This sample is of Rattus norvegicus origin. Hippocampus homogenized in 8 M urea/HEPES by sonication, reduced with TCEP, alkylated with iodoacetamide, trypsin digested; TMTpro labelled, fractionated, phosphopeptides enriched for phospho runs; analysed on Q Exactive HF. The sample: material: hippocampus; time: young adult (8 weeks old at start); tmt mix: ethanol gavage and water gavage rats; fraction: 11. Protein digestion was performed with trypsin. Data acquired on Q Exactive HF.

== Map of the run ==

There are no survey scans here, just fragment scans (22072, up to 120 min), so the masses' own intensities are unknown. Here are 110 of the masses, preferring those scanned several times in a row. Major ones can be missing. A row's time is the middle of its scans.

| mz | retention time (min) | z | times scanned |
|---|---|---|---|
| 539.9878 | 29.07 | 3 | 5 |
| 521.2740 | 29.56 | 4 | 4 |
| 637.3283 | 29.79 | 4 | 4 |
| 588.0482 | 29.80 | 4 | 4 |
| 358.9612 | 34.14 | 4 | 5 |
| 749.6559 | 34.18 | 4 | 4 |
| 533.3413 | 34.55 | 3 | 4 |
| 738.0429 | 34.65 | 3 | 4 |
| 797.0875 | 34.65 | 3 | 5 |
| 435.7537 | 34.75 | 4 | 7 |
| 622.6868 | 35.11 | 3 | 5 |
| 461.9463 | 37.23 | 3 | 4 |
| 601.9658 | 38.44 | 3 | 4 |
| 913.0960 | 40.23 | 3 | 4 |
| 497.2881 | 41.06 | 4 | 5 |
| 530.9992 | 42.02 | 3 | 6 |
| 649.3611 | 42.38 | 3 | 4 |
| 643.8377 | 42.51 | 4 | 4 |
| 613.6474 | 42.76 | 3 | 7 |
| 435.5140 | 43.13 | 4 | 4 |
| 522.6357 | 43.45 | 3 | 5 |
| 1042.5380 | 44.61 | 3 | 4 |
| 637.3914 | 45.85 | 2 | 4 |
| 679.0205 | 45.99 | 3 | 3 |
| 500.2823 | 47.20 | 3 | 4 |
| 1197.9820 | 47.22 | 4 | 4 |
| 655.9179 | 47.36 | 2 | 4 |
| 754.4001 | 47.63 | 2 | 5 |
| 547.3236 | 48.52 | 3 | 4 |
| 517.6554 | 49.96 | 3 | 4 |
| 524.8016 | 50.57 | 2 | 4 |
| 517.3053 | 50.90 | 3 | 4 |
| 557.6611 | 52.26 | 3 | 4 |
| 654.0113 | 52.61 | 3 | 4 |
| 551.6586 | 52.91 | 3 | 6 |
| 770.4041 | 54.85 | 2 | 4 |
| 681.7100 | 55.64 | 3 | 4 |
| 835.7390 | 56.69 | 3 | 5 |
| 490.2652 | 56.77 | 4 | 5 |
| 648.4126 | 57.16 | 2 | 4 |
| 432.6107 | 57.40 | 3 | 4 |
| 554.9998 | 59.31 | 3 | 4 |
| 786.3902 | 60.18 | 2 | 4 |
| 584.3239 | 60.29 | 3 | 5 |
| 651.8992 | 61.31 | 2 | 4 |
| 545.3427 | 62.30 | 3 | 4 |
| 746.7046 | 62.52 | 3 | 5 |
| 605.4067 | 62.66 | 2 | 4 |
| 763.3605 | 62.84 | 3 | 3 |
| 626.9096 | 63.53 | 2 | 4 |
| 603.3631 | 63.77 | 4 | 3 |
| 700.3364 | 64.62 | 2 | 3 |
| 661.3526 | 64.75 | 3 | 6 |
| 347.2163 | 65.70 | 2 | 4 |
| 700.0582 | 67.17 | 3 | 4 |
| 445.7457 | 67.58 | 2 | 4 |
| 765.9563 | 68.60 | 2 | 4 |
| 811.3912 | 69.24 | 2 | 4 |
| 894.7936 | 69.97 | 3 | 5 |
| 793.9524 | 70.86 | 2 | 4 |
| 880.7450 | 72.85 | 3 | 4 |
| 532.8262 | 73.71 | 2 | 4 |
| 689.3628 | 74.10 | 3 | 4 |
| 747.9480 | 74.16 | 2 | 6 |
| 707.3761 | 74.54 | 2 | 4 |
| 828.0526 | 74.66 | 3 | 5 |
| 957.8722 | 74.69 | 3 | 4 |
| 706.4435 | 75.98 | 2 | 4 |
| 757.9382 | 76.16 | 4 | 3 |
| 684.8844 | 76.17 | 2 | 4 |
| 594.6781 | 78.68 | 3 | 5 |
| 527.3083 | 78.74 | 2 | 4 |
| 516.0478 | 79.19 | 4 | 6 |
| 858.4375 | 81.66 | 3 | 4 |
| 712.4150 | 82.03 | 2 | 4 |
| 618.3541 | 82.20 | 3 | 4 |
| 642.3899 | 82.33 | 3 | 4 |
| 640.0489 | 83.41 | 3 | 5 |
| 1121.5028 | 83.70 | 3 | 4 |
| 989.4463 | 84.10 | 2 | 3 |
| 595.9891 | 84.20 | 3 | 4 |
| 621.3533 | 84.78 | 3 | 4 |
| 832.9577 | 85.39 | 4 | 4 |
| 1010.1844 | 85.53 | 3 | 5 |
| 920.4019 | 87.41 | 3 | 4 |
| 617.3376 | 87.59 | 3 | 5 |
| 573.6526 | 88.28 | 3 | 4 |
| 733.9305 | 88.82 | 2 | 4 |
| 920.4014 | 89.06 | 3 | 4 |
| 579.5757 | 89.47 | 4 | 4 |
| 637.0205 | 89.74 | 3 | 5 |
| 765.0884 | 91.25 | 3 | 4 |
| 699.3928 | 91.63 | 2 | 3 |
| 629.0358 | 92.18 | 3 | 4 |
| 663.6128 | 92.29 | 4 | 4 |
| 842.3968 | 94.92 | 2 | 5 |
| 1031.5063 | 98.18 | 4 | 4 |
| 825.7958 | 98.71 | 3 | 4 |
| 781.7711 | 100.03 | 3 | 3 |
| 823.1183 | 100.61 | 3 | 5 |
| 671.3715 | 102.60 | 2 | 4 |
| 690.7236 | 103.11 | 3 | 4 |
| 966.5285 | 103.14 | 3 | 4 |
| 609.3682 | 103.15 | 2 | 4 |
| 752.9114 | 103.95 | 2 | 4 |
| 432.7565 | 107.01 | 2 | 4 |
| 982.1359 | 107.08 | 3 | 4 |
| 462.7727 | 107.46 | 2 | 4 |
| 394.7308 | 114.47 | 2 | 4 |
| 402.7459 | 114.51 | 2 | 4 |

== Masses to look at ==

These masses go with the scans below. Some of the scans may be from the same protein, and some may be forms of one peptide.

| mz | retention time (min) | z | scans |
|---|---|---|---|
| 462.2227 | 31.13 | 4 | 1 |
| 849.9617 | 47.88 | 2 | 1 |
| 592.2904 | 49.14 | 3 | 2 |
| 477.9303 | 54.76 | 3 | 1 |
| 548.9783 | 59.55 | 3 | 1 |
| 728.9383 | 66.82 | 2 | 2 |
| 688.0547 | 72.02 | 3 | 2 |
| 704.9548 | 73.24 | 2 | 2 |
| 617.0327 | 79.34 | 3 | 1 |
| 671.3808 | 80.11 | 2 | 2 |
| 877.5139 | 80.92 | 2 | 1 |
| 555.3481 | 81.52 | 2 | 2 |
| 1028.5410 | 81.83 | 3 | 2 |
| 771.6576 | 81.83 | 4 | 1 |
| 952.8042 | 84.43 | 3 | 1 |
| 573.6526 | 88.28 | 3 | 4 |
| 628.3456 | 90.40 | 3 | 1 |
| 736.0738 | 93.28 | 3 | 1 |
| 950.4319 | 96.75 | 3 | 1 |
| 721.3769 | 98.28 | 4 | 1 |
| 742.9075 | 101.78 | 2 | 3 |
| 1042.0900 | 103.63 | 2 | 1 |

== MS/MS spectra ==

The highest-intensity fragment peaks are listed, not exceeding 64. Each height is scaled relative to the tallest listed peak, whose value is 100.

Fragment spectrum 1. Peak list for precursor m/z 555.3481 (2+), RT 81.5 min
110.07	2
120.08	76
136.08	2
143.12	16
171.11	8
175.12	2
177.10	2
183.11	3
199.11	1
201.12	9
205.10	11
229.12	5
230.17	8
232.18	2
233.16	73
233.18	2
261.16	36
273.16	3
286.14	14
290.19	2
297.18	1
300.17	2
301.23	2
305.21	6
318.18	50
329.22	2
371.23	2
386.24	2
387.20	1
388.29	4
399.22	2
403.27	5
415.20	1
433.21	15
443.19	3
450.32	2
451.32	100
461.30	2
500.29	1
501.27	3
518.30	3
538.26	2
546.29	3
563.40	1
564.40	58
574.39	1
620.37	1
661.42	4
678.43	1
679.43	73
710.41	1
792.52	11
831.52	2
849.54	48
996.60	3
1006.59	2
Peak assignments: 451.32 is y(1)+ | 564.40 is y(2)+ | 679.43 is y(3)+ | 792.52 is y(4)+ | 849.54 is y(5)+ | 996.60 is y(6)+ | 261.16 is b(2)+ | 318.18 is b(3)+ | 546.29 is b(5)+ | 661.42 is y(3)-H2O+ | 831.52 is y(5)-H2O+ | 300.17 is b(3)-H2O+ | 233.16 is a(2)+ | 290.19 is a(3)+ | 518.30 is a(5)+ | 143.12 is int(GL-CO) | 171.11 is int(GL) | 177.10 is int(FG-CO) | 201.12 is int(LD-CO) | 205.10 is int(FG) | 229.12 is int(LD) | 286.14 is int(GLD) | 399.22 is int(GLDL) | 433.21 is int(FGLD) | 120.08 is imm(F) | 305.21 is cleaved tag
Call: IFGLDLK[+304.2071]
Est. probability: 95%
From: Ryanodine receptor 2 (Ryr2, B0LPN4) (or a close relative)

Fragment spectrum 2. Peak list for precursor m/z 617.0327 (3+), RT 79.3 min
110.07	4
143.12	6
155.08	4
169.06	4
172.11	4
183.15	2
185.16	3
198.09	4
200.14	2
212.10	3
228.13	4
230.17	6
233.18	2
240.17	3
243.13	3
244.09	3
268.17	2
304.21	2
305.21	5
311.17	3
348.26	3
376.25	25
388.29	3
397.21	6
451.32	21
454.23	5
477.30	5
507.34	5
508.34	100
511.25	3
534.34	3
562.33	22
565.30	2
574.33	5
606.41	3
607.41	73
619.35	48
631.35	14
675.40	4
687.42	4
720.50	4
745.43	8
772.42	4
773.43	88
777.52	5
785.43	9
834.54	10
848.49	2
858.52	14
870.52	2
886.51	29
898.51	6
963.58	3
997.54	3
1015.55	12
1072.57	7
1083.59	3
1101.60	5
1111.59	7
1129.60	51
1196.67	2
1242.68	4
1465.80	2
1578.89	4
Peak assignments: 451.32 is y(1)+ | 508.34 is y(2)+ | 607.41 is y(3)+ | 304.21 is y(3)++ | 720.50 is y(4)+ | 777.52 is y(5)+ | 834.54 is y(6)+ | 963.58 is y(7)+ | 376.25 is b(1)+ | 562.33 is b(2)+ | 619.35 is b(3)+ | 773.43 is b(5)+ | 886.51 is b(6)+ | 1015.55 is b(7)+ | 1072.57 is b(8)+ | 1129.60 is b(9)+ | 1242.68 is b(10)+ | 997.54 is b(7)-H2O+ | 1111.59 is b(9)-H2O+ | 348.26 is a(1)+ | 534.34 is a(2)+ | 745.43 is a(5)+ | 858.52 is a(6)+ | 1101.60 is a(9)+ | 155.08 is int(GP) | 212.10 is int(GPG) | 228.13 is int(GGI) | 243.13 is int(LE) | 244.09 is int(EGG) | 268.17 is int(PGL) | 397.21 is int(PGLE) | 454.23 is int(PGLEG) | 511.25 is int(PGLEGG) | 305.21 is cleaved tag
Call: [+304.2071]-AWGPGLEGGIVGK[+304.2071]
Est. probability: 99%
From: Filamin A (Flna, A0A8I5ZV49)

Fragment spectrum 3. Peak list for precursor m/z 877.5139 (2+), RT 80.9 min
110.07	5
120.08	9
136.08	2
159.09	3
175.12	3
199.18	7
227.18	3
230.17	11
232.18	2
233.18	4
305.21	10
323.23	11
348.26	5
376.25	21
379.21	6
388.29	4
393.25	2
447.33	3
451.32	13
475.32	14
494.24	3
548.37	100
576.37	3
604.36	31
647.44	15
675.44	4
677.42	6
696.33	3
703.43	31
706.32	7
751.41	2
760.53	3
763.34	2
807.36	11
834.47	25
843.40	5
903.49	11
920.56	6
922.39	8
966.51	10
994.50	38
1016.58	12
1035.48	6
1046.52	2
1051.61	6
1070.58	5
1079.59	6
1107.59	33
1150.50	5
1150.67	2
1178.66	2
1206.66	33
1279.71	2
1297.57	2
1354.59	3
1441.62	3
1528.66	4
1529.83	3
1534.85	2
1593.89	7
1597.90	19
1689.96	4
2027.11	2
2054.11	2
Peak assignments: 451.32 is y(1)+ | 548.37 is y(2)+ | 647.44 is y(3)+ | 760.53 is y(4)+ | 920.56 is y(5)+ | 1051.61 is y(6)+ | 1150.67 is y(7)+ | 1279.71 is y(8)+ | 376.25 is b(1)+ | 475.32 is b(2)+ | 604.36 is b(3)+ | 703.43 is b(4)+ | 834.47 is b(5)+ | 994.50 is b(6)+ | 1107.59 is b(7)+ | 1206.66 is b(8)+ | 348.26 is a(1)+ | 447.33 is a(2)+ | 576.37 is a(3)+ | 675.44 is a(4)+ | 966.51 is a(6)+ | 1079.59 is a(7)+ | 1178.66 is a(8)+ | 305.21 is cleaved tag
Call: [+304.2071]-AVEVMC[+57.0215]IVPK[+304.2071]
Est. probability: 99%
From: Triple functional domain protein (Trio, F1M0Z1)

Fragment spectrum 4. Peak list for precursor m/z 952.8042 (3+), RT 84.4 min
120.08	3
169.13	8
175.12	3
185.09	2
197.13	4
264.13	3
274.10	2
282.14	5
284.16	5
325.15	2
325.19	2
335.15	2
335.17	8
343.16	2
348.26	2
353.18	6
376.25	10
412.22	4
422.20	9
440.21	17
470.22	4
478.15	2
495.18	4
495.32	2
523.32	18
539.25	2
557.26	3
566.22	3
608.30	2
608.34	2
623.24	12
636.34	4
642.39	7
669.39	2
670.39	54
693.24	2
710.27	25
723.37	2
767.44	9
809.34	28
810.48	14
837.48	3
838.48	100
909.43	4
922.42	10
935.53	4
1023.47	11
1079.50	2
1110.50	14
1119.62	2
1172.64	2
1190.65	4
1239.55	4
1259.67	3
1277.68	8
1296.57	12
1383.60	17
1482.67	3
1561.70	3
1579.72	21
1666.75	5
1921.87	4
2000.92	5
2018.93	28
Peak assignments: 175.12 is y(1)+ | 335.15 is y(2)+ | 495.18 is y(3)+ | 566.22 is y(4)+ | 623.24 is y(5)+ | 710.27 is y(6)+ | 809.34 is y(7)+ | 922.42 is y(8)+ | 1023.47 is y(9)+ | 1110.50 is y(10)+ | 1239.55 is y(11)+ | 1296.57 is y(12)+ | 1383.60 is y(13)+ | 1482.67 is y(14)+ | 1579.72 is y(15)+ | 1666.75 is y(16)+ | 1921.87 is y(19)+ | 2018.93 is y(20)+ | 376.25 is b(1)+ | 523.32 is b(2)+ | 670.39 is b(3)+ | 767.44 is b(4)+ | 838.48 is b(5)+ | 935.53 is b(6)+ | 1119.62 is b(8)+ | 1190.65 is b(9)+ | 1277.68 is b(10)+ | 478.15 is y(3)-NH3+ | 693.24 is y(6)-NH3+ | 1561.70 is y(15)-H2O+ | 2000.92 is y(20)-H2O+ | 1172.64 is b(9)-H2O+ | 1259.67 is b(10)-H2O+ | 348.26 is a(1)+ | 495.32 is a(2)+ | 642.39 is a(3)+ | 810.48 is a(5)+ | 169.13 is int(PV-CO) | 185.09 is int(PS) | 197.13 is int(PV) | 264.13 is int(PPS-H2O) | 274.10 is int(SGE) | 282.14 is int(PPS) | 284.16 is int(SPV) | 343.16 is int(PSAS) | 353.18 is int(APPS) | 440.21 is int(PPSAS) | 470.22 is int(PVSGE) | 557.26 is int(PVSGES) | 120.08 is imm(F)
Call: [+304.2071]-AFFPAPPSASPVSGESTIVSGAC[+57.0215]C[+57.0215]R
Est. probability: 99%
From: Phospholipid phosphatase related 2 (Plppr2, F1LR33)

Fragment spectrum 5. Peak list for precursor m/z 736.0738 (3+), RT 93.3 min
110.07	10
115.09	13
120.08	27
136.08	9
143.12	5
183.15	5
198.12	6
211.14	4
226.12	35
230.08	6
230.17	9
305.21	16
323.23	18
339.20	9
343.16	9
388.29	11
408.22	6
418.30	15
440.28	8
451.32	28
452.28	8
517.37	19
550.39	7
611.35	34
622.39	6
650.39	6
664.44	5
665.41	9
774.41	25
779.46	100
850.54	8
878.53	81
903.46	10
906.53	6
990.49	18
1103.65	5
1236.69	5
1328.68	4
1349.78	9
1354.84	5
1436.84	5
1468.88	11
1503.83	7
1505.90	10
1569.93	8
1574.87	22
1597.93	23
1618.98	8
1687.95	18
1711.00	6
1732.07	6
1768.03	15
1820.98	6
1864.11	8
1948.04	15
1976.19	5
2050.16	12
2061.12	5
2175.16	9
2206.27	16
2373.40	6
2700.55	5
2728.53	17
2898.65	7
Peak assignments: 451.32 is y(1)+ | 611.35 is y(2)+ | 774.41 is y(3)+ | 903.46 is y(4)+ | 990.49 is y(5)+ | 1328.68 is y(8)+ | 418.30 is b(1)+ | 517.37 is b(2)+ | 664.44 is b(3)+ | 779.46 is b(4)+ | 878.53 is b(5)+ | 1103.65 is b(7)+ | 850.54 is a(5)+ | 198.12 is int(PQ-CO) | 226.12 is int(PQ) | 339.20 is int(PQL) | 120.08 is imm(F) | 136.08 is imm(Y) | 305.21 is cleaved tag
Call: [+304.2071]-LVFDVPQLSEYC[+57.0215]K[+304.2071]
Est. probability: 99%
From: a variant or close relative of Ryanodine receptor 2 (Ryr2, B0LPN4)

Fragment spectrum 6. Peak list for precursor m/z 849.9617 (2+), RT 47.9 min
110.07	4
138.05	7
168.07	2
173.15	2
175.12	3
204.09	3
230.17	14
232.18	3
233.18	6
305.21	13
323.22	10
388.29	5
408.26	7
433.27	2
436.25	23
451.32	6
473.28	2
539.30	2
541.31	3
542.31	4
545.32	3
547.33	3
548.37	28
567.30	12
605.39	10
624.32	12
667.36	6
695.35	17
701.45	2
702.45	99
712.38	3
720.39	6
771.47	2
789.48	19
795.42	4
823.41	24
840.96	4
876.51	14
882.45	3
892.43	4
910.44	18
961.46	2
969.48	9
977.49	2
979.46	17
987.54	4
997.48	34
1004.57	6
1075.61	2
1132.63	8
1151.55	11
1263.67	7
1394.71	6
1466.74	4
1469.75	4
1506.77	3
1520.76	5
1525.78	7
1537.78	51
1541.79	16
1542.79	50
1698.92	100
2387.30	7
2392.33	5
Peak assignments: 451.32 is y(1)+ | 548.37 is y(2)+ | 605.39 is y(3)+ | 702.45 is y(4)+ | 789.48 is y(5)+ | 876.51 is y(6)+ | 1004.57 is y(7)+ | 1075.61 is y(8)+ | 1132.63 is y(9)+ | 1263.67 is y(10)+ | 436.25 is b(1)+ | 567.30 is b(2)+ | 624.32 is b(3)+ | 695.35 is b(4)+ | 823.41 is b(5)+ | 910.44 is b(6)+ | 997.48 is b(7)+ | 1151.55 is b(9)+ | 771.47 is y(5)-H2O+ | 987.54 is y(7)-NH3+ | 892.43 is b(6)-H2O+ | 979.46 is b(7)-H2O+ | 408.26 is a(1)+ | 539.30 is a(2)+ | 667.36 is a(4)+ | 795.42 is a(5)+ | 882.45 is a(6)+ | 969.48 is a(7)+ | 840.96 is p-H2O++ | 1698.92 is p+ | 305.21 is cleaved tag
Call: [+304.2071]-MMGAQSSPGPK[+304.2071]
Est. probability: 99%
From: Triple functional domain protein (Trio, F1M0Z1)

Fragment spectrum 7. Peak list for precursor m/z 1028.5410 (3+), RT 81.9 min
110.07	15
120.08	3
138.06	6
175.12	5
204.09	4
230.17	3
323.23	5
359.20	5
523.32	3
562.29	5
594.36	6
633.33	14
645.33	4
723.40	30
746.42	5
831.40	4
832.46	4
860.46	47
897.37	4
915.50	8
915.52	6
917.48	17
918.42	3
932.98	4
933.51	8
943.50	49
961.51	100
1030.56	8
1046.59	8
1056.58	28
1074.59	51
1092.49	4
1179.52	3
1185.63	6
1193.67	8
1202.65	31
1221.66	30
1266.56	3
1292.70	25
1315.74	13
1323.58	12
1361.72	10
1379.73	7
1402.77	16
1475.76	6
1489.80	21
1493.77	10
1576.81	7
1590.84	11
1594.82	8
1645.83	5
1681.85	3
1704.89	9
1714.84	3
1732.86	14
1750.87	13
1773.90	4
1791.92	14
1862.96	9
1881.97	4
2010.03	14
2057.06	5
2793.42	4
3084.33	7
Peak assignments: 175.12 is y(1)+ | 562.29 is y(5)+ | 633.33 is y(6)+ | 746.42 is y(7)+ | 1202.65 is y(11)+ | 1315.74 is y(12)+ | 1402.77 is y(13)+ | 1489.80 is y(14)+ | 1590.84 is y(15)+ | 1704.89 is y(16)+ | 1791.92 is y(17)+ | 1862.96 is y(18)+ | 523.32 is b(2)+ | 594.36 is b(3)+ | 723.40 is b(4)+ | 860.46 is b(5)+ | 961.51 is b(6)+ | 1074.59 is b(7)+ | 1221.66 is b(8)+ | 1292.70 is b(9)+ | 1379.73 is b(10)+ | 1493.77 is b(11)+ | 1594.82 is b(12)+ | 1681.85 is b(13)+ | 1881.97 is b(15)+ | 2010.03 is b(16)+ | 359.20 is y(3)-H2O+ | 1185.63 is y(11)-NH3+ | 1773.90 is y(17)-H2O+ | 943.50 is b(6)-H2O+ | 1056.58 is b(7)-H2O+ | 1361.72 is b(10)-H2O+ | 1475.76 is b(11)-H2O+ | 1576.81 is b(12)-H2O+ | 1750.87 is b(14)-H2O+ | 932.98 is b(15)-NH3++ | 832.46 is a(5)+ | 933.51 is a(6)+ | 1046.59 is a(7)+ | 1193.67 is a(8)+ | 110.07 is imm(H) | 120.08 is imm(F)
Call: [+304.2071]-FAAEHTIFASNTSSLQITNIANATTR
Est. probability: 98%
From: Hydroxyacyl-coenzyme A dehydrogenase, mitochondrial (Hadh, Q9WVK7)

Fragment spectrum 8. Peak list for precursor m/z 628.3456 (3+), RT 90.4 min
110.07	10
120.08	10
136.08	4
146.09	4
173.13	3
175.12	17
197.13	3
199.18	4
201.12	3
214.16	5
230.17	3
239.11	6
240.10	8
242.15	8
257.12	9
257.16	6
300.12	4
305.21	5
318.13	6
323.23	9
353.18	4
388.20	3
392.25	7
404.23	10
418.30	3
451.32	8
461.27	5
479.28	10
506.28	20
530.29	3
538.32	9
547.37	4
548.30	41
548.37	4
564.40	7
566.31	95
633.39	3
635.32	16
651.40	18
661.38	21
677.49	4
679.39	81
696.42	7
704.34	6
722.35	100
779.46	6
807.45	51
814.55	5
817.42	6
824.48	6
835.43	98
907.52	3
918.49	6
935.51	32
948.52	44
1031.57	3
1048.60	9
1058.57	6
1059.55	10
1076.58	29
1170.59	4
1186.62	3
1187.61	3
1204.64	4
Peak assignments: 175.12 is y(1)+ | 506.28 is y(4)+ | 635.32 is y(5)+ | 722.35 is y(6)+ | 835.43 is y(7)+ | 948.52 is y(8)+ | 1076.58 is y(9)+ | 1204.64 is y(10)+ | 392.25 is b(1)+ | 479.28 is b(2)+ | 566.31 is b(3)+ | 679.39 is b(4)+ | 807.45 is b(5)+ | 935.51 is b(6)+ | 1048.60 is b(7)+ | 257.16 is y(2)-NH3+ | 388.20 is y(3)-NH3+ | 704.34 is y(6)-H2O+ | 817.42 is y(7)-H2O+ | 1058.57 is y(9)-H2O+ | 1059.55 is y(9)-NH3+ | 1186.62 is y(10)-H2O+ | 1187.61 is y(10)-NH3+ | 461.27 is b(2)-H2O+ | 548.30 is b(3)-H2O+ | 661.38 is b(4)-H2O+ | 918.49 is b(6)-NH3+ | 1031.57 is b(7)-NH3+ | 538.32 is a(3)+ | 651.40 is a(4)+ | 779.46 is a(5)+ | 907.52 is a(6)+ | 173.13 is int(SL-CO) | 201.12 is int(SL) | 214.16 is int(LQ-CO) | 242.15 is int(LQ) | 257.12 is int(QQ) | 300.12 is int(SET-H2O) | 318.13 is int(SET) | 305.21 is cleaved tag
Call: [+304.2071]-SSSLQQLISETMVR
Est. probability: 99%
From: Ryanodine receptor 2 (Ryr2, B0LPN4)

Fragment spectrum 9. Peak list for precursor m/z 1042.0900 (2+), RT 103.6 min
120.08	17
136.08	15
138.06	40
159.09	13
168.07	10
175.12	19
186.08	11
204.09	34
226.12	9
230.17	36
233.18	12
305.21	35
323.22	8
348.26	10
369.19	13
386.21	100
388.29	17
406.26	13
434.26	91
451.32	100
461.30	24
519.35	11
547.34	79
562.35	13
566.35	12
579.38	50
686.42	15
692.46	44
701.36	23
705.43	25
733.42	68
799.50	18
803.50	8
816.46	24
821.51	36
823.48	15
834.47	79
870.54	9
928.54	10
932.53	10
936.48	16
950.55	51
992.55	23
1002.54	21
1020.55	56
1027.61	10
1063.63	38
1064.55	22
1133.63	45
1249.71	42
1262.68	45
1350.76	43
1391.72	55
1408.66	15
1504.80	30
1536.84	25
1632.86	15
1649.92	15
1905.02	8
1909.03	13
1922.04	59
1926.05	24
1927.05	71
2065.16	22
Peak assignments: 451.32 is y(1)+ | 579.38 is y(2)+ | 692.46 is y(3)+ | 821.51 is y(4)+ | 950.55 is y(5)+ | 1063.63 is y(6)+ | 1249.71 is y(7)+ | 1350.76 is y(8)+ | 1536.84 is y(9)+ | 1649.92 is y(10)+ | 434.26 is b(1)+ | 547.34 is b(2)+ | 733.42 is b(3)+ | 834.47 is b(4)+ | 1020.55 is b(5)+ | 1133.63 is b(6)+ | 1262.68 is b(7)+ | 1391.72 is b(8)+ | 1504.80 is b(9)+ | 1632.86 is b(10)+ | 562.35 is y(2)-NH3+ | 803.50 is y(4)-H2O+ | 932.53 is y(5)-H2O+ | 816.46 is b(4)-H2O+ | 1002.54 is b(5)-H2O+ | 406.26 is a(1)+ | 519.35 is a(2)+ | 705.43 is a(3)+ | 992.55 is a(5)+ | 159.09 is imm(W) | 305.21 is cleaved tag
Call: [+304.2071]-ELWTWLEELQK[+304.2071]
Est. probability: 99%
From: Triple functional domain protein (Trio, F1M0Z1)

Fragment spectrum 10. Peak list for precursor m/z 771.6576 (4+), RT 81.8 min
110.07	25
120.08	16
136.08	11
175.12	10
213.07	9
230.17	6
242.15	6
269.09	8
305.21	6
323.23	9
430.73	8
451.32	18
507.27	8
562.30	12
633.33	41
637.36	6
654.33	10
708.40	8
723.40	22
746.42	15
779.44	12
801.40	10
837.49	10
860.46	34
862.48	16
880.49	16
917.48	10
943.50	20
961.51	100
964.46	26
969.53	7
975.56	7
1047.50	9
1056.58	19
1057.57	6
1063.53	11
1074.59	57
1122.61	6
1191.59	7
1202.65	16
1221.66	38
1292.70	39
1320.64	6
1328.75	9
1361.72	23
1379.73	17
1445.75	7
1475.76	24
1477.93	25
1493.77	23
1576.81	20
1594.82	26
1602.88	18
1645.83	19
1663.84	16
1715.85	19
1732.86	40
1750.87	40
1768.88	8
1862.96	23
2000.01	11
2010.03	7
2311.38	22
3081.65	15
The same neutral mass as scan 7, at another charge and at about the same time. The peaks in common include that scan's b(12)+, b(16)+, y(1)+, y(5)+, y(6)+, y(7)+, y(11)+ and y(18)+.
Peak assignments: 175.12 is y(1)+ | 562.30 is y(5)+ | 633.33 is y(6)+ | 746.42 is y(7)+ | 1202.65 is y(11)+ | 1862.96 is y(18)+ | 723.40 is b(4)+ | 860.46 is b(5)+ | 430.73 is b(5)++ | 961.51 is b(6)+ | 1074.59 is b(7)+ | 1221.66 is b(8)+ | 1292.70 is b(9)+ | 1379.73 is b(10)+ | 1493.77 is b(11)+ | 1594.82 is b(12)+ | 1768.88 is b(14)+ | 2010.03 is b(16)+ | 1057.57 is y(10)-NH3+ | 943.50 is b(6)-H2O+ | 1056.58 is b(7)-H2O+ | 1361.72 is b(10)-H2O+ | 1475.76 is b(11)-H2O+ | 1576.81 is b(12)-H2O+ | 1663.84 is b(13)-H2O+ | 1750.87 is b(14)-H2O+ | 242.15 is int(LQ) | 110.07 is imm(H) | 120.08 is imm(F) | 305.21 is cleaved tag
Call: [+304.2071]-FAAEHTIFASNTSSLQITNIANATTR
Est. probability: 99%
From: Hydroxyacyl-coenzyme A dehydrogenase, mitochondrial (Hadh, Q9WVK7)

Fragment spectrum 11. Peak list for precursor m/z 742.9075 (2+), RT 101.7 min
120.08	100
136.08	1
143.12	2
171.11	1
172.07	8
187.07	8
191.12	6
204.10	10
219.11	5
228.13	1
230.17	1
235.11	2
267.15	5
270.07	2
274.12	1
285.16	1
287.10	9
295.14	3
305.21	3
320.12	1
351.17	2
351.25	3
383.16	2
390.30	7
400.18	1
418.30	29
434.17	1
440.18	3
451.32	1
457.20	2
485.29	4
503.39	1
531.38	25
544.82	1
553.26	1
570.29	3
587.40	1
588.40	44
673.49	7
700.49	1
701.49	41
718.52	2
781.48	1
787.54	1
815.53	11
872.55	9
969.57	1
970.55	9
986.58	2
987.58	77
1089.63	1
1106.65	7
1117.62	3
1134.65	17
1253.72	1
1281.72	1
Peak assignments: 204.10 is y(2)+ | 351.17 is y(3)+ | 418.30 is b(1)+ | 531.38 is b(2)+ | 588.40 is b(3)+ | 701.49 is b(4)+ | 815.53 is b(5)+ | 872.55 is b(6)+ | 987.58 is b(7)+ | 1134.65 is b(8)+ | 1281.72 is b(9)+ | 187.07 is y(2)-NH3+ | 969.57 is b(7)-H2O+ | 970.55 is b(7)-NH3+ | 1117.62 is b(8)-NH3+ | 390.30 is a(1)+ | 503.39 is a(2)+ | 673.49 is a(4)+ | 787.54 is a(5)+ | 1106.65 is a(8)+ | 1253.72 is a(9)+ | 143.12 is int(IG-CO) | 171.11 is int(IG) | 172.07 is int(NG) | 191.12 is int(FA-CO) | 219.11 is int(FA) | 228.13 is int(IN) | 267.15 is int(FF-CO) | 285.16 is int(GIN) | 287.10 is int(NGD) | 295.14 is int(FF) | 320.12 is int(GDF) | 400.18 is int(INGD) | 434.17 is int(NGDF) | 120.08 is imm(F) | 305.21 is cleaved tag
Call: [+304.2071]-IIGINGDFFAN
Est. probability: 99%
From: T-complex protein 1 subunit alpha (Tcp1, P28480)

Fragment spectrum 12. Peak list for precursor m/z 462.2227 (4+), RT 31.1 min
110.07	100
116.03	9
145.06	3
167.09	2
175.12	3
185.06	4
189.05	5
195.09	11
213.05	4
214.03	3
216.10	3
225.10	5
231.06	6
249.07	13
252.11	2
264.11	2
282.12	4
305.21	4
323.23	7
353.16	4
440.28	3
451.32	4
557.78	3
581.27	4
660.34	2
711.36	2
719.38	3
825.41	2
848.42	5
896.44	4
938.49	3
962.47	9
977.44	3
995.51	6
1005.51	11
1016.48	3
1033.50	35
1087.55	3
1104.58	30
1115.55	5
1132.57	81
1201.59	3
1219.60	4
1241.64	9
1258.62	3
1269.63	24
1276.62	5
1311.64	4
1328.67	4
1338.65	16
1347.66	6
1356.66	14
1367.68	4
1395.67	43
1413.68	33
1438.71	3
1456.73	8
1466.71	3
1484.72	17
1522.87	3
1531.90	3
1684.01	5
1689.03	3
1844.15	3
Peak assignments: 249.07 is y(2)+ | 719.38 is b(4)+ | 848.42 is b(5)+ | 962.47 is b(6)+ | 1033.50 is b(7)+ | 1132.57 is b(8)+ | 1269.63 is b(9)+ | 1356.66 is b(10)+ | 1413.68 is b(11)+ | 1484.72 is b(12)+ | 116.03 is y(1)-H2O+ | 231.06 is y(2)-H2O+ | 1016.48 is b(7)-NH3+ | 1115.55 is b(8)-NH3+ | 557.78 is b(8)-H2O++ | 1338.65 is b(10)-H2O+ | 1395.67 is b(11)-H2O+ | 1466.71 is b(12)-H2O+ | 1005.51 is a(7)+ | 1104.58 is a(8)+ | 1241.64 is a(9)+ | 1328.67 is a(10)+ | 1456.73 is a(12)+ | 145.06 is int(SG) | 216.10 is int(SGA) | 225.10 is int(HS) | 264.11 is int(HSG-H2O) | 282.12 is int(HSG) | 353.16 is int(HSGA) | 110.07 is imm(H) | 305.21 is cleaved tag
Call: [+304.2071]-HGGYENAVHSGALDD
Est. probability: 99%
From: T-complex protein 1 subunit alpha (Tcp1, P28480)

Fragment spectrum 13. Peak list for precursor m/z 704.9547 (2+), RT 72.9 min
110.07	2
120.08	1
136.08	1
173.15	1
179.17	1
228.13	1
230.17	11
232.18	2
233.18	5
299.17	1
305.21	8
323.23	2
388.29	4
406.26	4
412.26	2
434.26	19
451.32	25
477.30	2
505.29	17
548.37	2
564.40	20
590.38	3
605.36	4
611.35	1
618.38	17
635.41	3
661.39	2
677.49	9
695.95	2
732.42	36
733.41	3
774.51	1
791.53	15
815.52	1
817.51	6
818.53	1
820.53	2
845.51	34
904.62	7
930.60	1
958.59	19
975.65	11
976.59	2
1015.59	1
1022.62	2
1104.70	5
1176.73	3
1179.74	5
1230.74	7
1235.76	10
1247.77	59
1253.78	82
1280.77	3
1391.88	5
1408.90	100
Peak assignments: 451.32 is y(1)+ | 564.40 is y(2)+ | 677.49 is y(3)+ | 791.53 is y(4)+ | 904.62 is y(5)+ | 975.65 is y(6)+ | 434.26 is b(1)+ | 505.29 is b(2)+ | 618.38 is b(3)+ | 732.42 is b(4)+ | 845.51 is b(5)+ | 958.59 is b(6)+ | 406.26 is a(1)+ | 477.30 is a(2)+ | 590.38 is a(3)+ | 817.51 is a(5)+ | 930.60 is a(6)+ | 695.95 is p-H2O++ | 1408.90 is p+ | 228.13 is int(LN) | 299.17 is int(ALN) | 412.26 is int(ALNI) | 305.21 is cleaved tag
Call: [+304.2071]-EALNIIK[+304.2071]
Est. probability: 65%
Also possible: [+304.2071]-EALNILK[+304.2071] (30%)
From: Ryanodine receptor 2 (Ryr2, B0LPN4)

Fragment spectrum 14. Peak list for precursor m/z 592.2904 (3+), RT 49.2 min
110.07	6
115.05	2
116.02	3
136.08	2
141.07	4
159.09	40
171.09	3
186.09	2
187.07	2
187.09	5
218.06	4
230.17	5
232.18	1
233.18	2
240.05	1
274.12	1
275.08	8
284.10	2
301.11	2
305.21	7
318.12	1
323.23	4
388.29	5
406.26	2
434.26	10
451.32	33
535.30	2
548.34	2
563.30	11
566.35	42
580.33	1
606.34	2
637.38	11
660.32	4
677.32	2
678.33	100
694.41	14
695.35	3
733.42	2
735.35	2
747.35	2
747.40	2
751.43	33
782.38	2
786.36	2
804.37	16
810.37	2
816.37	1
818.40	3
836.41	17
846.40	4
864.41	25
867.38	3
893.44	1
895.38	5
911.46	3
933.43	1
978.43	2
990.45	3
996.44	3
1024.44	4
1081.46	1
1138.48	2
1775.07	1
Peak assignments: 451.32 is y(1)+ | 566.35 is y(2)+ | 637.38 is y(3)+ | 694.41 is y(4)+ | 751.43 is y(5)+ | 911.46 is y(6)+ | 434.26 is b(1)+ | 563.30 is b(2)+ | 678.33 is b(3)+ | 864.41 is b(4)+ | 1024.44 is b(5)+ | 1081.46 is b(6)+ | 1138.48 is b(7)+ | 548.34 is y(2)-H2O+ | 733.42 is y(5)-H2O+ | 893.44 is y(6)-H2O+ | 660.32 is b(3)-H2O+ | 846.40 is b(4)-H2O+ | 406.26 is a(1)+ | 535.30 is a(2)+ | 836.41 is a(4)+ | 996.44 is a(5)+ | 115.05 is int(GG) | 186.09 is int(GGA) | 187.07 is int(AD) | 218.06 is int(C[+57.0215]G) | 275.08 is int(C[+57.0215]GG) | 301.11 is int(GGAD) | 159.09 is imm(W) | 305.21 is cleaved tag
Call: [+304.2071]-EEDWC[+57.0215]GGADK[+304.2071]
Est. probability: 99%
From: Triple functional domain protein (Trio, F1M0Z1)

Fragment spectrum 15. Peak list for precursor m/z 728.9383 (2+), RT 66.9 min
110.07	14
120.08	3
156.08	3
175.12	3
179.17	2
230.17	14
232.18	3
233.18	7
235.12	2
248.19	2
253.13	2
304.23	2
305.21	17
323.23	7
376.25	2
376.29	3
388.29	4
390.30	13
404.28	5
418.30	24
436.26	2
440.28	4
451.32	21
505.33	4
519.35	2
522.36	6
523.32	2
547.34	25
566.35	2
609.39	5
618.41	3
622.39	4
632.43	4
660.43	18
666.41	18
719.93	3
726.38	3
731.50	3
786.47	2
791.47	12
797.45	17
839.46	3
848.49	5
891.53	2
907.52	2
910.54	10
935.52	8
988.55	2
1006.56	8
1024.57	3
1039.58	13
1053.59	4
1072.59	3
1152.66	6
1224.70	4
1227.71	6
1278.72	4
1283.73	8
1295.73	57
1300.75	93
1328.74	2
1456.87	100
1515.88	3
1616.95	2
Peak assignments: 451.32 is y(1)+ | 522.36 is y(2)+ | 609.39 is y(3)+ | 666.41 is y(4)+ | 797.45 is y(5)+ | 910.54 is y(6)+ | 1039.58 is y(7)+ | 418.30 is b(1)+ | 547.34 is b(2)+ | 660.43 is b(3)+ | 791.47 is b(4)+ | 848.49 is b(5)+ | 935.52 is b(6)+ | 1006.56 is b(7)+ | 505.33 is y(2)-NH3+ | 988.55 is b(7)-H2O+ | 390.30 is a(1)+ | 519.35 is a(2)+ | 632.43 is a(3)+ | 907.52 is a(6)+ | 719.93 is p-H2O++ | 1456.87 is p+ | 305.21 is cleaved tag
Call: [+304.2071]-IEIMGSAK[+304.2071]
Est. probability: 99%
From: Ryanodine receptor 2 (Ryr2, B0LPN4)

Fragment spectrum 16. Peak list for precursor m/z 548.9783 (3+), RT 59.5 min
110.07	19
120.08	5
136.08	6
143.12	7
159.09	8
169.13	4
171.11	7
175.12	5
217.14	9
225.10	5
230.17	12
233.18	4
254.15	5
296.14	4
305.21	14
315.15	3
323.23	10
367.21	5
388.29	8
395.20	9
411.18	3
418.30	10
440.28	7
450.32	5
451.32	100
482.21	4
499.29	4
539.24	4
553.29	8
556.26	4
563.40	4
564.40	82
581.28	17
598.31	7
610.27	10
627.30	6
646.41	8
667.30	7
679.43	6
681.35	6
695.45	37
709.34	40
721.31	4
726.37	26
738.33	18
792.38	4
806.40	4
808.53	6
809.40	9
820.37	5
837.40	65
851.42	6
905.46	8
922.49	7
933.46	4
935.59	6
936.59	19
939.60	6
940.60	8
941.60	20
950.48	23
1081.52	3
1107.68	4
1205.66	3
Peak assignments: 451.32 is y(1)+ | 564.40 is y(2)+ | 695.45 is y(3)+ | 808.53 is y(4)+ | 936.59 is y(5)+ | 171.11 is b(2)+ | 395.20 is b(4)+ | 581.28 is b(5)+ | 709.34 is b(6)+ | 837.40 is b(7)+ | 950.48 is b(8)+ | 1081.52 is b(9)+ | 820.37 is b(7)-NH3+ | 933.46 is b(8)-NH3+ | 143.12 is a(2)+ | 367.21 is a(4)+ | 553.29 is a(5)+ | 681.35 is a(6)+ | 809.40 is a(7)+ | 922.49 is a(8)+ | 225.10 is int(SH) | 296.14 is int(ASH) | 315.15 is int(WQ) | 411.18 is int(SHW) | 482.21 is int(ASHW) | 539.24 is int(SHWQ) | 110.07 is imm(H) | 159.09 is imm(W) | 305.21 is cleaved tag
Call: VASHWQQLMLK[+304.2071]
Est. probability: 99%
From: Triple functional domain protein (Trio, F1M0Z1)

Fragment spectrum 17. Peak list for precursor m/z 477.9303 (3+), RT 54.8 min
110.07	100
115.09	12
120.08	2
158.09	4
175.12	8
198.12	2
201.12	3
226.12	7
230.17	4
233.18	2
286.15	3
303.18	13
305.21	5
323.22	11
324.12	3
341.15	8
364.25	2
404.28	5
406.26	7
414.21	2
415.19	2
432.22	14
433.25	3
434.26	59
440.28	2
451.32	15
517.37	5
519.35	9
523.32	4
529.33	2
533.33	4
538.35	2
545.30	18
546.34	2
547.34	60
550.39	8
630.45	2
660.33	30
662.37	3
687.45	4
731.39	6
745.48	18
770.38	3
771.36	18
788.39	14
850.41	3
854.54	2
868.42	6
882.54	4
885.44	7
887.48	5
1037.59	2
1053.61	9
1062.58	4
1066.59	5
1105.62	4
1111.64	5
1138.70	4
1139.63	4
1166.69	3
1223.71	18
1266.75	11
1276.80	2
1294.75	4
Peak assignments: 175.12 is y(1)+ | 303.18 is y(3)+ | 432.22 is y(4)+ | 545.30 is y(5)+ | 660.33 is y(6)+ | 788.39 is y(7)+ | 885.44 is y(8)+ | 434.26 is b(1)+ | 547.34 is b(2)+ | 887.48 is b(5)+ | 158.09 is y(1)-NH3+ | 286.15 is y(3)-NH3+ | 414.21 is y(4)-H2O+ | 415.19 is y(4)-NH3+ | 770.38 is y(7)-H2O+ | 771.36 is y(7)-NH3+ | 868.42 is y(8)-NH3+ | 529.33 is b(2)-H2O+ | 406.26 is a(1)+ | 519.35 is a(2)+ | 198.12 is int(PQ-CO) | 226.12 is int(PQ) | 341.15 is int(PQD) | 305.21 is cleaved tag
Call: [+304.2071]-ELPQDLEGAR
Est. probability: 99%
From: Triple functional domain protein (Trio, F1M0Z1)

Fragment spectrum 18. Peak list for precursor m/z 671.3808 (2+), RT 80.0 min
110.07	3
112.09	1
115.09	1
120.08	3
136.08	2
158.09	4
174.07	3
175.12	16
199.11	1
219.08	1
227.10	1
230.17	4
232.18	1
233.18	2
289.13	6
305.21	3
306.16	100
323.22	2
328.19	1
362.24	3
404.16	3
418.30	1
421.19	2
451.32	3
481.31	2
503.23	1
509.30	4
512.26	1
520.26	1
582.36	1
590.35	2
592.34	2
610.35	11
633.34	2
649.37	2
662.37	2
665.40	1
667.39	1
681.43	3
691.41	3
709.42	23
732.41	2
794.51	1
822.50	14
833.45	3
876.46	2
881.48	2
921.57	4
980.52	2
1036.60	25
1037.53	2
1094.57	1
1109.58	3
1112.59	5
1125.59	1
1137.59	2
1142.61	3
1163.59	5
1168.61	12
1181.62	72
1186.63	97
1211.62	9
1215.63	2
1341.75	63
Peak assignments: 175.12 is y(1)+ | 306.16 is y(2)+ | 421.19 is y(3)+ | 520.26 is y(4)+ | 633.34 is y(5)+ | 732.41 is y(6)+ | 833.45 is y(7)+ | 980.52 is y(8)+ | 362.24 is b(1)+ | 509.30 is b(2)+ | 610.35 is b(3)+ | 709.42 is b(4)+ | 822.50 is b(5)+ | 921.57 is b(6)+ | 1036.60 is b(7)+ | 158.09 is y(1)-NH3+ | 289.13 is y(2)-NH3+ | 404.16 is y(3)-NH3+ | 503.23 is y(4)-NH3+ | 592.34 is b(3)-H2O+ | 691.41 is b(4)-H2O+ | 481.31 is a(2)+ | 582.36 is a(3)+ | 681.43 is a(4)+ | 794.51 is a(5)+ | 662.37 is p-H2O++ | 1341.75 is p+ | 328.19 is int(IVD) | 112.09 is imm(R-NH3) | 120.08 is imm(F) | 305.21 is cleaved tag
Call: [+304.2071]-GFTVIVDMR
Est. probability: 99%
From: Triple functional domain protein (Trio, F1M0Z1)

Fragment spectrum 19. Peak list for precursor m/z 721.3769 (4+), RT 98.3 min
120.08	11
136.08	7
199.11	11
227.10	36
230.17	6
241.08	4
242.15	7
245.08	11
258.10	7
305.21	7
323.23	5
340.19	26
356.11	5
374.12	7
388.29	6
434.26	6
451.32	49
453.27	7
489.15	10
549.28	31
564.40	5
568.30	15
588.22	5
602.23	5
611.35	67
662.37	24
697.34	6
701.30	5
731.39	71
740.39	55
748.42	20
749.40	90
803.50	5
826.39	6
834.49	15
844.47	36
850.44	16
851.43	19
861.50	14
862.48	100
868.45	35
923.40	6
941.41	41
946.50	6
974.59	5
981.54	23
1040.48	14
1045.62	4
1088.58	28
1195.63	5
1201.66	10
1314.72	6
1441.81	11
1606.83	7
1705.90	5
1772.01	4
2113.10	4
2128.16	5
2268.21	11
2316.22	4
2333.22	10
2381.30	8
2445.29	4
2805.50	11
Peak assignments: 451.32 is y(1)+ | 611.35 is y(2)+ | 740.39 is y(3)+ | 868.45 is y(4)+ | 981.54 is y(5)+ | 1195.63 is y(7)+ | 434.26 is b(1)+ | 549.28 is b(2)+ | 662.37 is b(3)+ | 749.40 is b(4)+ | 862.48 is b(5)+ | 1088.58 is b(7)+ | 1201.66 is b(8)+ | 850.44 is y(4)-H2O+ | 851.43 is y(4)-NH3+ | 731.39 is b(4)-H2O+ | 844.47 is b(5)-H2O+ | 834.49 is a(5)+ | 199.11 is int(PE-CO) | 227.10 is int(PE) | 242.15 is int(LQ) | 245.08 is int(DE) | 340.19 is int(LPE) | 356.11 is int(DEE-H2O) | 374.12 is int(DEE) | 453.27 is int(LPEL) | 489.15 is int(DEED) | 568.30 is int(PELLD) | 697.34 is int(PELLDE) | 305.21 is cleaved tag
Call: [+304.2071]-EDLSLPELLDEEDVLQEC[+57.0215]K[+304.2071]
Est. probability: 99%
From: Protein phosphatase 6, regulatory subunit 1 (Ppp6r1, A0ABK0LTU6)

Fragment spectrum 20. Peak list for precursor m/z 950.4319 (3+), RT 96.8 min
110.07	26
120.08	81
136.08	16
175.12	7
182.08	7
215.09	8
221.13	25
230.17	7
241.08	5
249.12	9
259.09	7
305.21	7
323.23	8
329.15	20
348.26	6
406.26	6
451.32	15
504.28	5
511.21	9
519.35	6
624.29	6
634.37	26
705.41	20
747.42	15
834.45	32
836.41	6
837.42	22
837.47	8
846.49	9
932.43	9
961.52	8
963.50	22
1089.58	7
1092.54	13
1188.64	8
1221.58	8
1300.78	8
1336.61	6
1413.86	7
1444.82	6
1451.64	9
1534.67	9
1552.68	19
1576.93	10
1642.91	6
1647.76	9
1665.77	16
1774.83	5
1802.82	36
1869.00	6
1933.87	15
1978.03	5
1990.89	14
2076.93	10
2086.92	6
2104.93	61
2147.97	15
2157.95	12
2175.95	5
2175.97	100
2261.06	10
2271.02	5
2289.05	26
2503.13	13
Peak assignments: 182.08 is y(1)+ | 329.15 is y(2)+ | 406.26 is b(1)+ | 519.35 is b(2)+ | 634.37 is b(3)+ | 705.41 is b(4)+ | 834.45 is b(5)+ | 963.50 is b(6)+ | 1092.54 is b(7)+ | 1221.58 is b(8)+ | 1336.61 is b(9)+ | 1451.64 is b(10)+ | 1552.68 is b(11)+ | 1665.77 is b(12)+ | 1802.82 is b(13)+ | 1933.87 is b(14)+ | 1990.89 is b(15)+ | 2104.93 is b(16)+ | 2175.97 is b(17)+ | 2289.05 is b(18)+ | 1534.67 is b(11)-H2O+ | 1647.76 is b(12)-H2O+ | 2086.92 is b(16)-H2O+ | 2157.95 is b(17)-H2O+ | 2503.13 is b(20)-H2O+ | 1774.83 is a(13)+ | 2076.93 is a(16)+ | 2147.97 is a(17)+ | 2261.06 is a(18)+ | 221.13 is int(TF-CO) | 241.08 is int(EE-H2O) | 249.12 is int(TF) | 259.09 is int(EE) | 110.07 is imm(H) | 120.08 is imm(F) | 136.08 is imm(Y) | 305.21 is cleaved tag
Call: [+304.2071]-TLDAEEEEDDTIHMGNAIMTFY
Est. probability: 99%
From: Ryanodine receptor 2 (Ryr2, B0LPN4)

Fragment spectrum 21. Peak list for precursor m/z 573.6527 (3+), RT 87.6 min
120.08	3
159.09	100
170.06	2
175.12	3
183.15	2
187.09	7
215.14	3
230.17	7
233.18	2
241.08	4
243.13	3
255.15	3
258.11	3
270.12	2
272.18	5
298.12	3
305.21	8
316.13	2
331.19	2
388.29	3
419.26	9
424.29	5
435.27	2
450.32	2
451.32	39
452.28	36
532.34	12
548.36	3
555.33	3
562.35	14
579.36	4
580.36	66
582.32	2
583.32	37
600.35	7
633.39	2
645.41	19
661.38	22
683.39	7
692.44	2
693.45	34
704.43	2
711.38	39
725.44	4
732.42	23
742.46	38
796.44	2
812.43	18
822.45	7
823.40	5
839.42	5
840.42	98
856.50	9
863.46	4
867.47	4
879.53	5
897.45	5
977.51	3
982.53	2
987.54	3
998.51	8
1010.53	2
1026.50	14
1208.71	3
Peak assignments: 451.32 is y(1)+ | 580.36 is y(2)+ | 693.45 is y(3)+ | 879.53 is y(4)+ | 452.28 is b(1)+ | 583.32 is b(2)+ | 711.38 is b(3)+ | 840.42 is b(4)+ | 1026.50 is b(5)+ | 562.35 is y(2)-H2O+ | 823.40 is b(4)-NH3+ | 424.29 is a(1)+ | 555.33 is a(2)+ | 683.39 is a(3)+ | 812.43 is a(4)+ | 998.51 is a(5)+ | 215.14 is int(LE-CO) | 243.13 is int(LE) | 258.11 is int(QE) | 298.12 is int(EW-H2O) | 316.13 is int(EW) | 120.08 is imm(F) | 159.09 is imm(W) | 305.21 is cleaved tag
Call: [+304.2071]-FMQEWLEK[+304.2071]
Est. probability: 99%
From: acylphosphatase (Acyp1, A0A0G2K899)

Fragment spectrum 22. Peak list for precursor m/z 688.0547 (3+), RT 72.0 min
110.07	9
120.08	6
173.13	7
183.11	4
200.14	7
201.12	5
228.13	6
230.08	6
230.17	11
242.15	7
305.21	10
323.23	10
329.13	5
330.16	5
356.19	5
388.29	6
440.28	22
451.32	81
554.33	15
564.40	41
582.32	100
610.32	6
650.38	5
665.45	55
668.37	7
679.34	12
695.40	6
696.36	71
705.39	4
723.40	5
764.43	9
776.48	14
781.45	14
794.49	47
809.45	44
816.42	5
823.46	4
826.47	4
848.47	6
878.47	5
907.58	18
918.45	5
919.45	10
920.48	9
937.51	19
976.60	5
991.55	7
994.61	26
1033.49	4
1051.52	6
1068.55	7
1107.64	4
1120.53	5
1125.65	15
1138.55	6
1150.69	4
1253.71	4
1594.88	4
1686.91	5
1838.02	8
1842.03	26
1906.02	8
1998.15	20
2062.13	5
Peak assignments: 451.32 is y(1)+ | 564.40 is y(2)+ | 665.45 is y(3)+ | 794.49 is y(4)+ | 907.58 is y(5)+ | 994.61 is y(6)+ | 1125.65 is y(7)+ | 1253.71 is y(8)+ | 582.32 is b(2)+ | 696.36 is b(3)+ | 809.45 is b(4)+ | 937.51 is b(5)+ | 1068.55 is b(6)+ | 776.48 is y(4)-H2O+ | 976.60 is y(6)-H2O+ | 1107.64 is y(7)-H2O+ | 679.34 is b(3)-NH3+ | 920.48 is b(5)-NH3+ | 1051.52 is b(6)-NH3+ | 1138.55 is b(7)-NH3+ | 554.33 is a(2)+ | 668.37 is a(3)+ | 781.45 is a(4)+ | 173.13 is int(SL-CO) | 183.11 is int(SL-H2O) | 200.14 is int(NL-CO) | 201.12 is int(SL) | 228.13 is int(NL) | 242.15 is int(LQ) | 330.16 is int(SLE) | 356.19 is int(NLQ) | 305.21 is cleaved tag
Call: [+304.2071]-NYNLQMSLETLK[+304.2071]
Est. probability: 99%
From: Ryanodine receptor 2 (Ryr2, B0LPN4)

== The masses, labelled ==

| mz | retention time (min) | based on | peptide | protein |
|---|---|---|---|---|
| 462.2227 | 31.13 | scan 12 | [+304.2071]-HGGYENAVHSGALDD | Tcp1 |
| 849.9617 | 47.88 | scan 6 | [+304.2071]-MMGAQSSPGPK[+304.2071] | Trio |
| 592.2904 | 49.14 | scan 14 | [+304.2071]-EEDWC[+57.0215]GGADK[+304.2071] | Trio |
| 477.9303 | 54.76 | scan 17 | [+304.2071]-ELPQDLEGAR | Trio |
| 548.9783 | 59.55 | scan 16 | VASHWQQLMLK[+304.2071] | Trio |
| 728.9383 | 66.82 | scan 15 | [+304.2071]-IEIMGSAK[+304.2071] | Ryr2 |
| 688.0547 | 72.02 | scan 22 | [+304.2071]-NYNLQMSLETLK[+304.2071] | Ryr2 |
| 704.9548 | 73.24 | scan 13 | [+304.2071]-EALNIIK[+304.2071] (I or L uncertain) | Ryr2 |
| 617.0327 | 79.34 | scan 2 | [+304.2071]-AWGPGLEGGIVGK[+304.2071] | Flna |
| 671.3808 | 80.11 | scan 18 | [+304.2071]-GFTVIVDMR | Trio |
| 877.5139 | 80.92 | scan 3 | [+304.2071]-AVEVMC[+57.0215]IVPK[+304.2071] | Trio |
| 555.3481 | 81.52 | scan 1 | IFGLDLK[+304.2071] | Ryr2 (or a close relative) |
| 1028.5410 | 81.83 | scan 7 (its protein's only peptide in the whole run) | [+304.2071]-FAAEHTIFASNTSSLQITNIANATTR | Hadh (rests on one peptide) |
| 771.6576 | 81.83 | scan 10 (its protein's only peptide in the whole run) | [+304.2071]-FAAEHTIFASNTSSLQITNIANATTR | Hadh (rests on one peptide) |
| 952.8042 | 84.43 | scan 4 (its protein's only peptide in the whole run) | [+304.2071]-AFFPAPPSASPVSGESTIVSGAC[+57.0215]C[+57.0215]R | Plppr2 (rests on one peptide) |
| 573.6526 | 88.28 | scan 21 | [+304.2071]-FMQEWLEK[+304.2071] | Acyp1 |
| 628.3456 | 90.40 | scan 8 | [+304.2071]-SSSLQQLISETMVR | Ryr2 |
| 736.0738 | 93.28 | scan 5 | [+304.2071]-LVFDVPQLSEYC[+57.0215]K[+304.2071] | a variant or close relative of Ryr2 |
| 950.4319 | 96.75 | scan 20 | [+304.2071]-TLDAEEEEDDTIHMGNAIMTFY | Ryr2 |
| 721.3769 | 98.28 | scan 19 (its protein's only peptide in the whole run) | [+304.2071]-EDLSLPELLDEEDVLQEC[+57.0215]K[+304.2071] | Ppp6r1 (rests on one peptide) |
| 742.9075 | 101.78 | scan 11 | [+304.2071]-IIGINGDFFAN | Tcp1 |
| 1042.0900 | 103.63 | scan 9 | [+304.2071]-ELWTWLEELQK[+304.2071] | Trio |

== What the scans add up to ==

- Scans 1, 5, 8, 13, 15, 20 and 22: 7 peptides of Ryanodine receptor 2 (Ryr2, B0LPN4) or of its close relatives.
- Scans 3, 6, 9, 14, 16, 17 and 18: 7 peptides of Triple functional domain protein (Trio, F1M0Z1). These scans cover residues 123-131, 245-254, 682-692, 992-1002, 1037-1046, 1757-1767 and 2132-2141 of its 3100 residues.
- Scans 11 and 12: 2 peptides of T-complex protein 1 subunit alpha (Tcp1, P28480). These scans cover residues 160-170 and 542-556 of its 556 residues.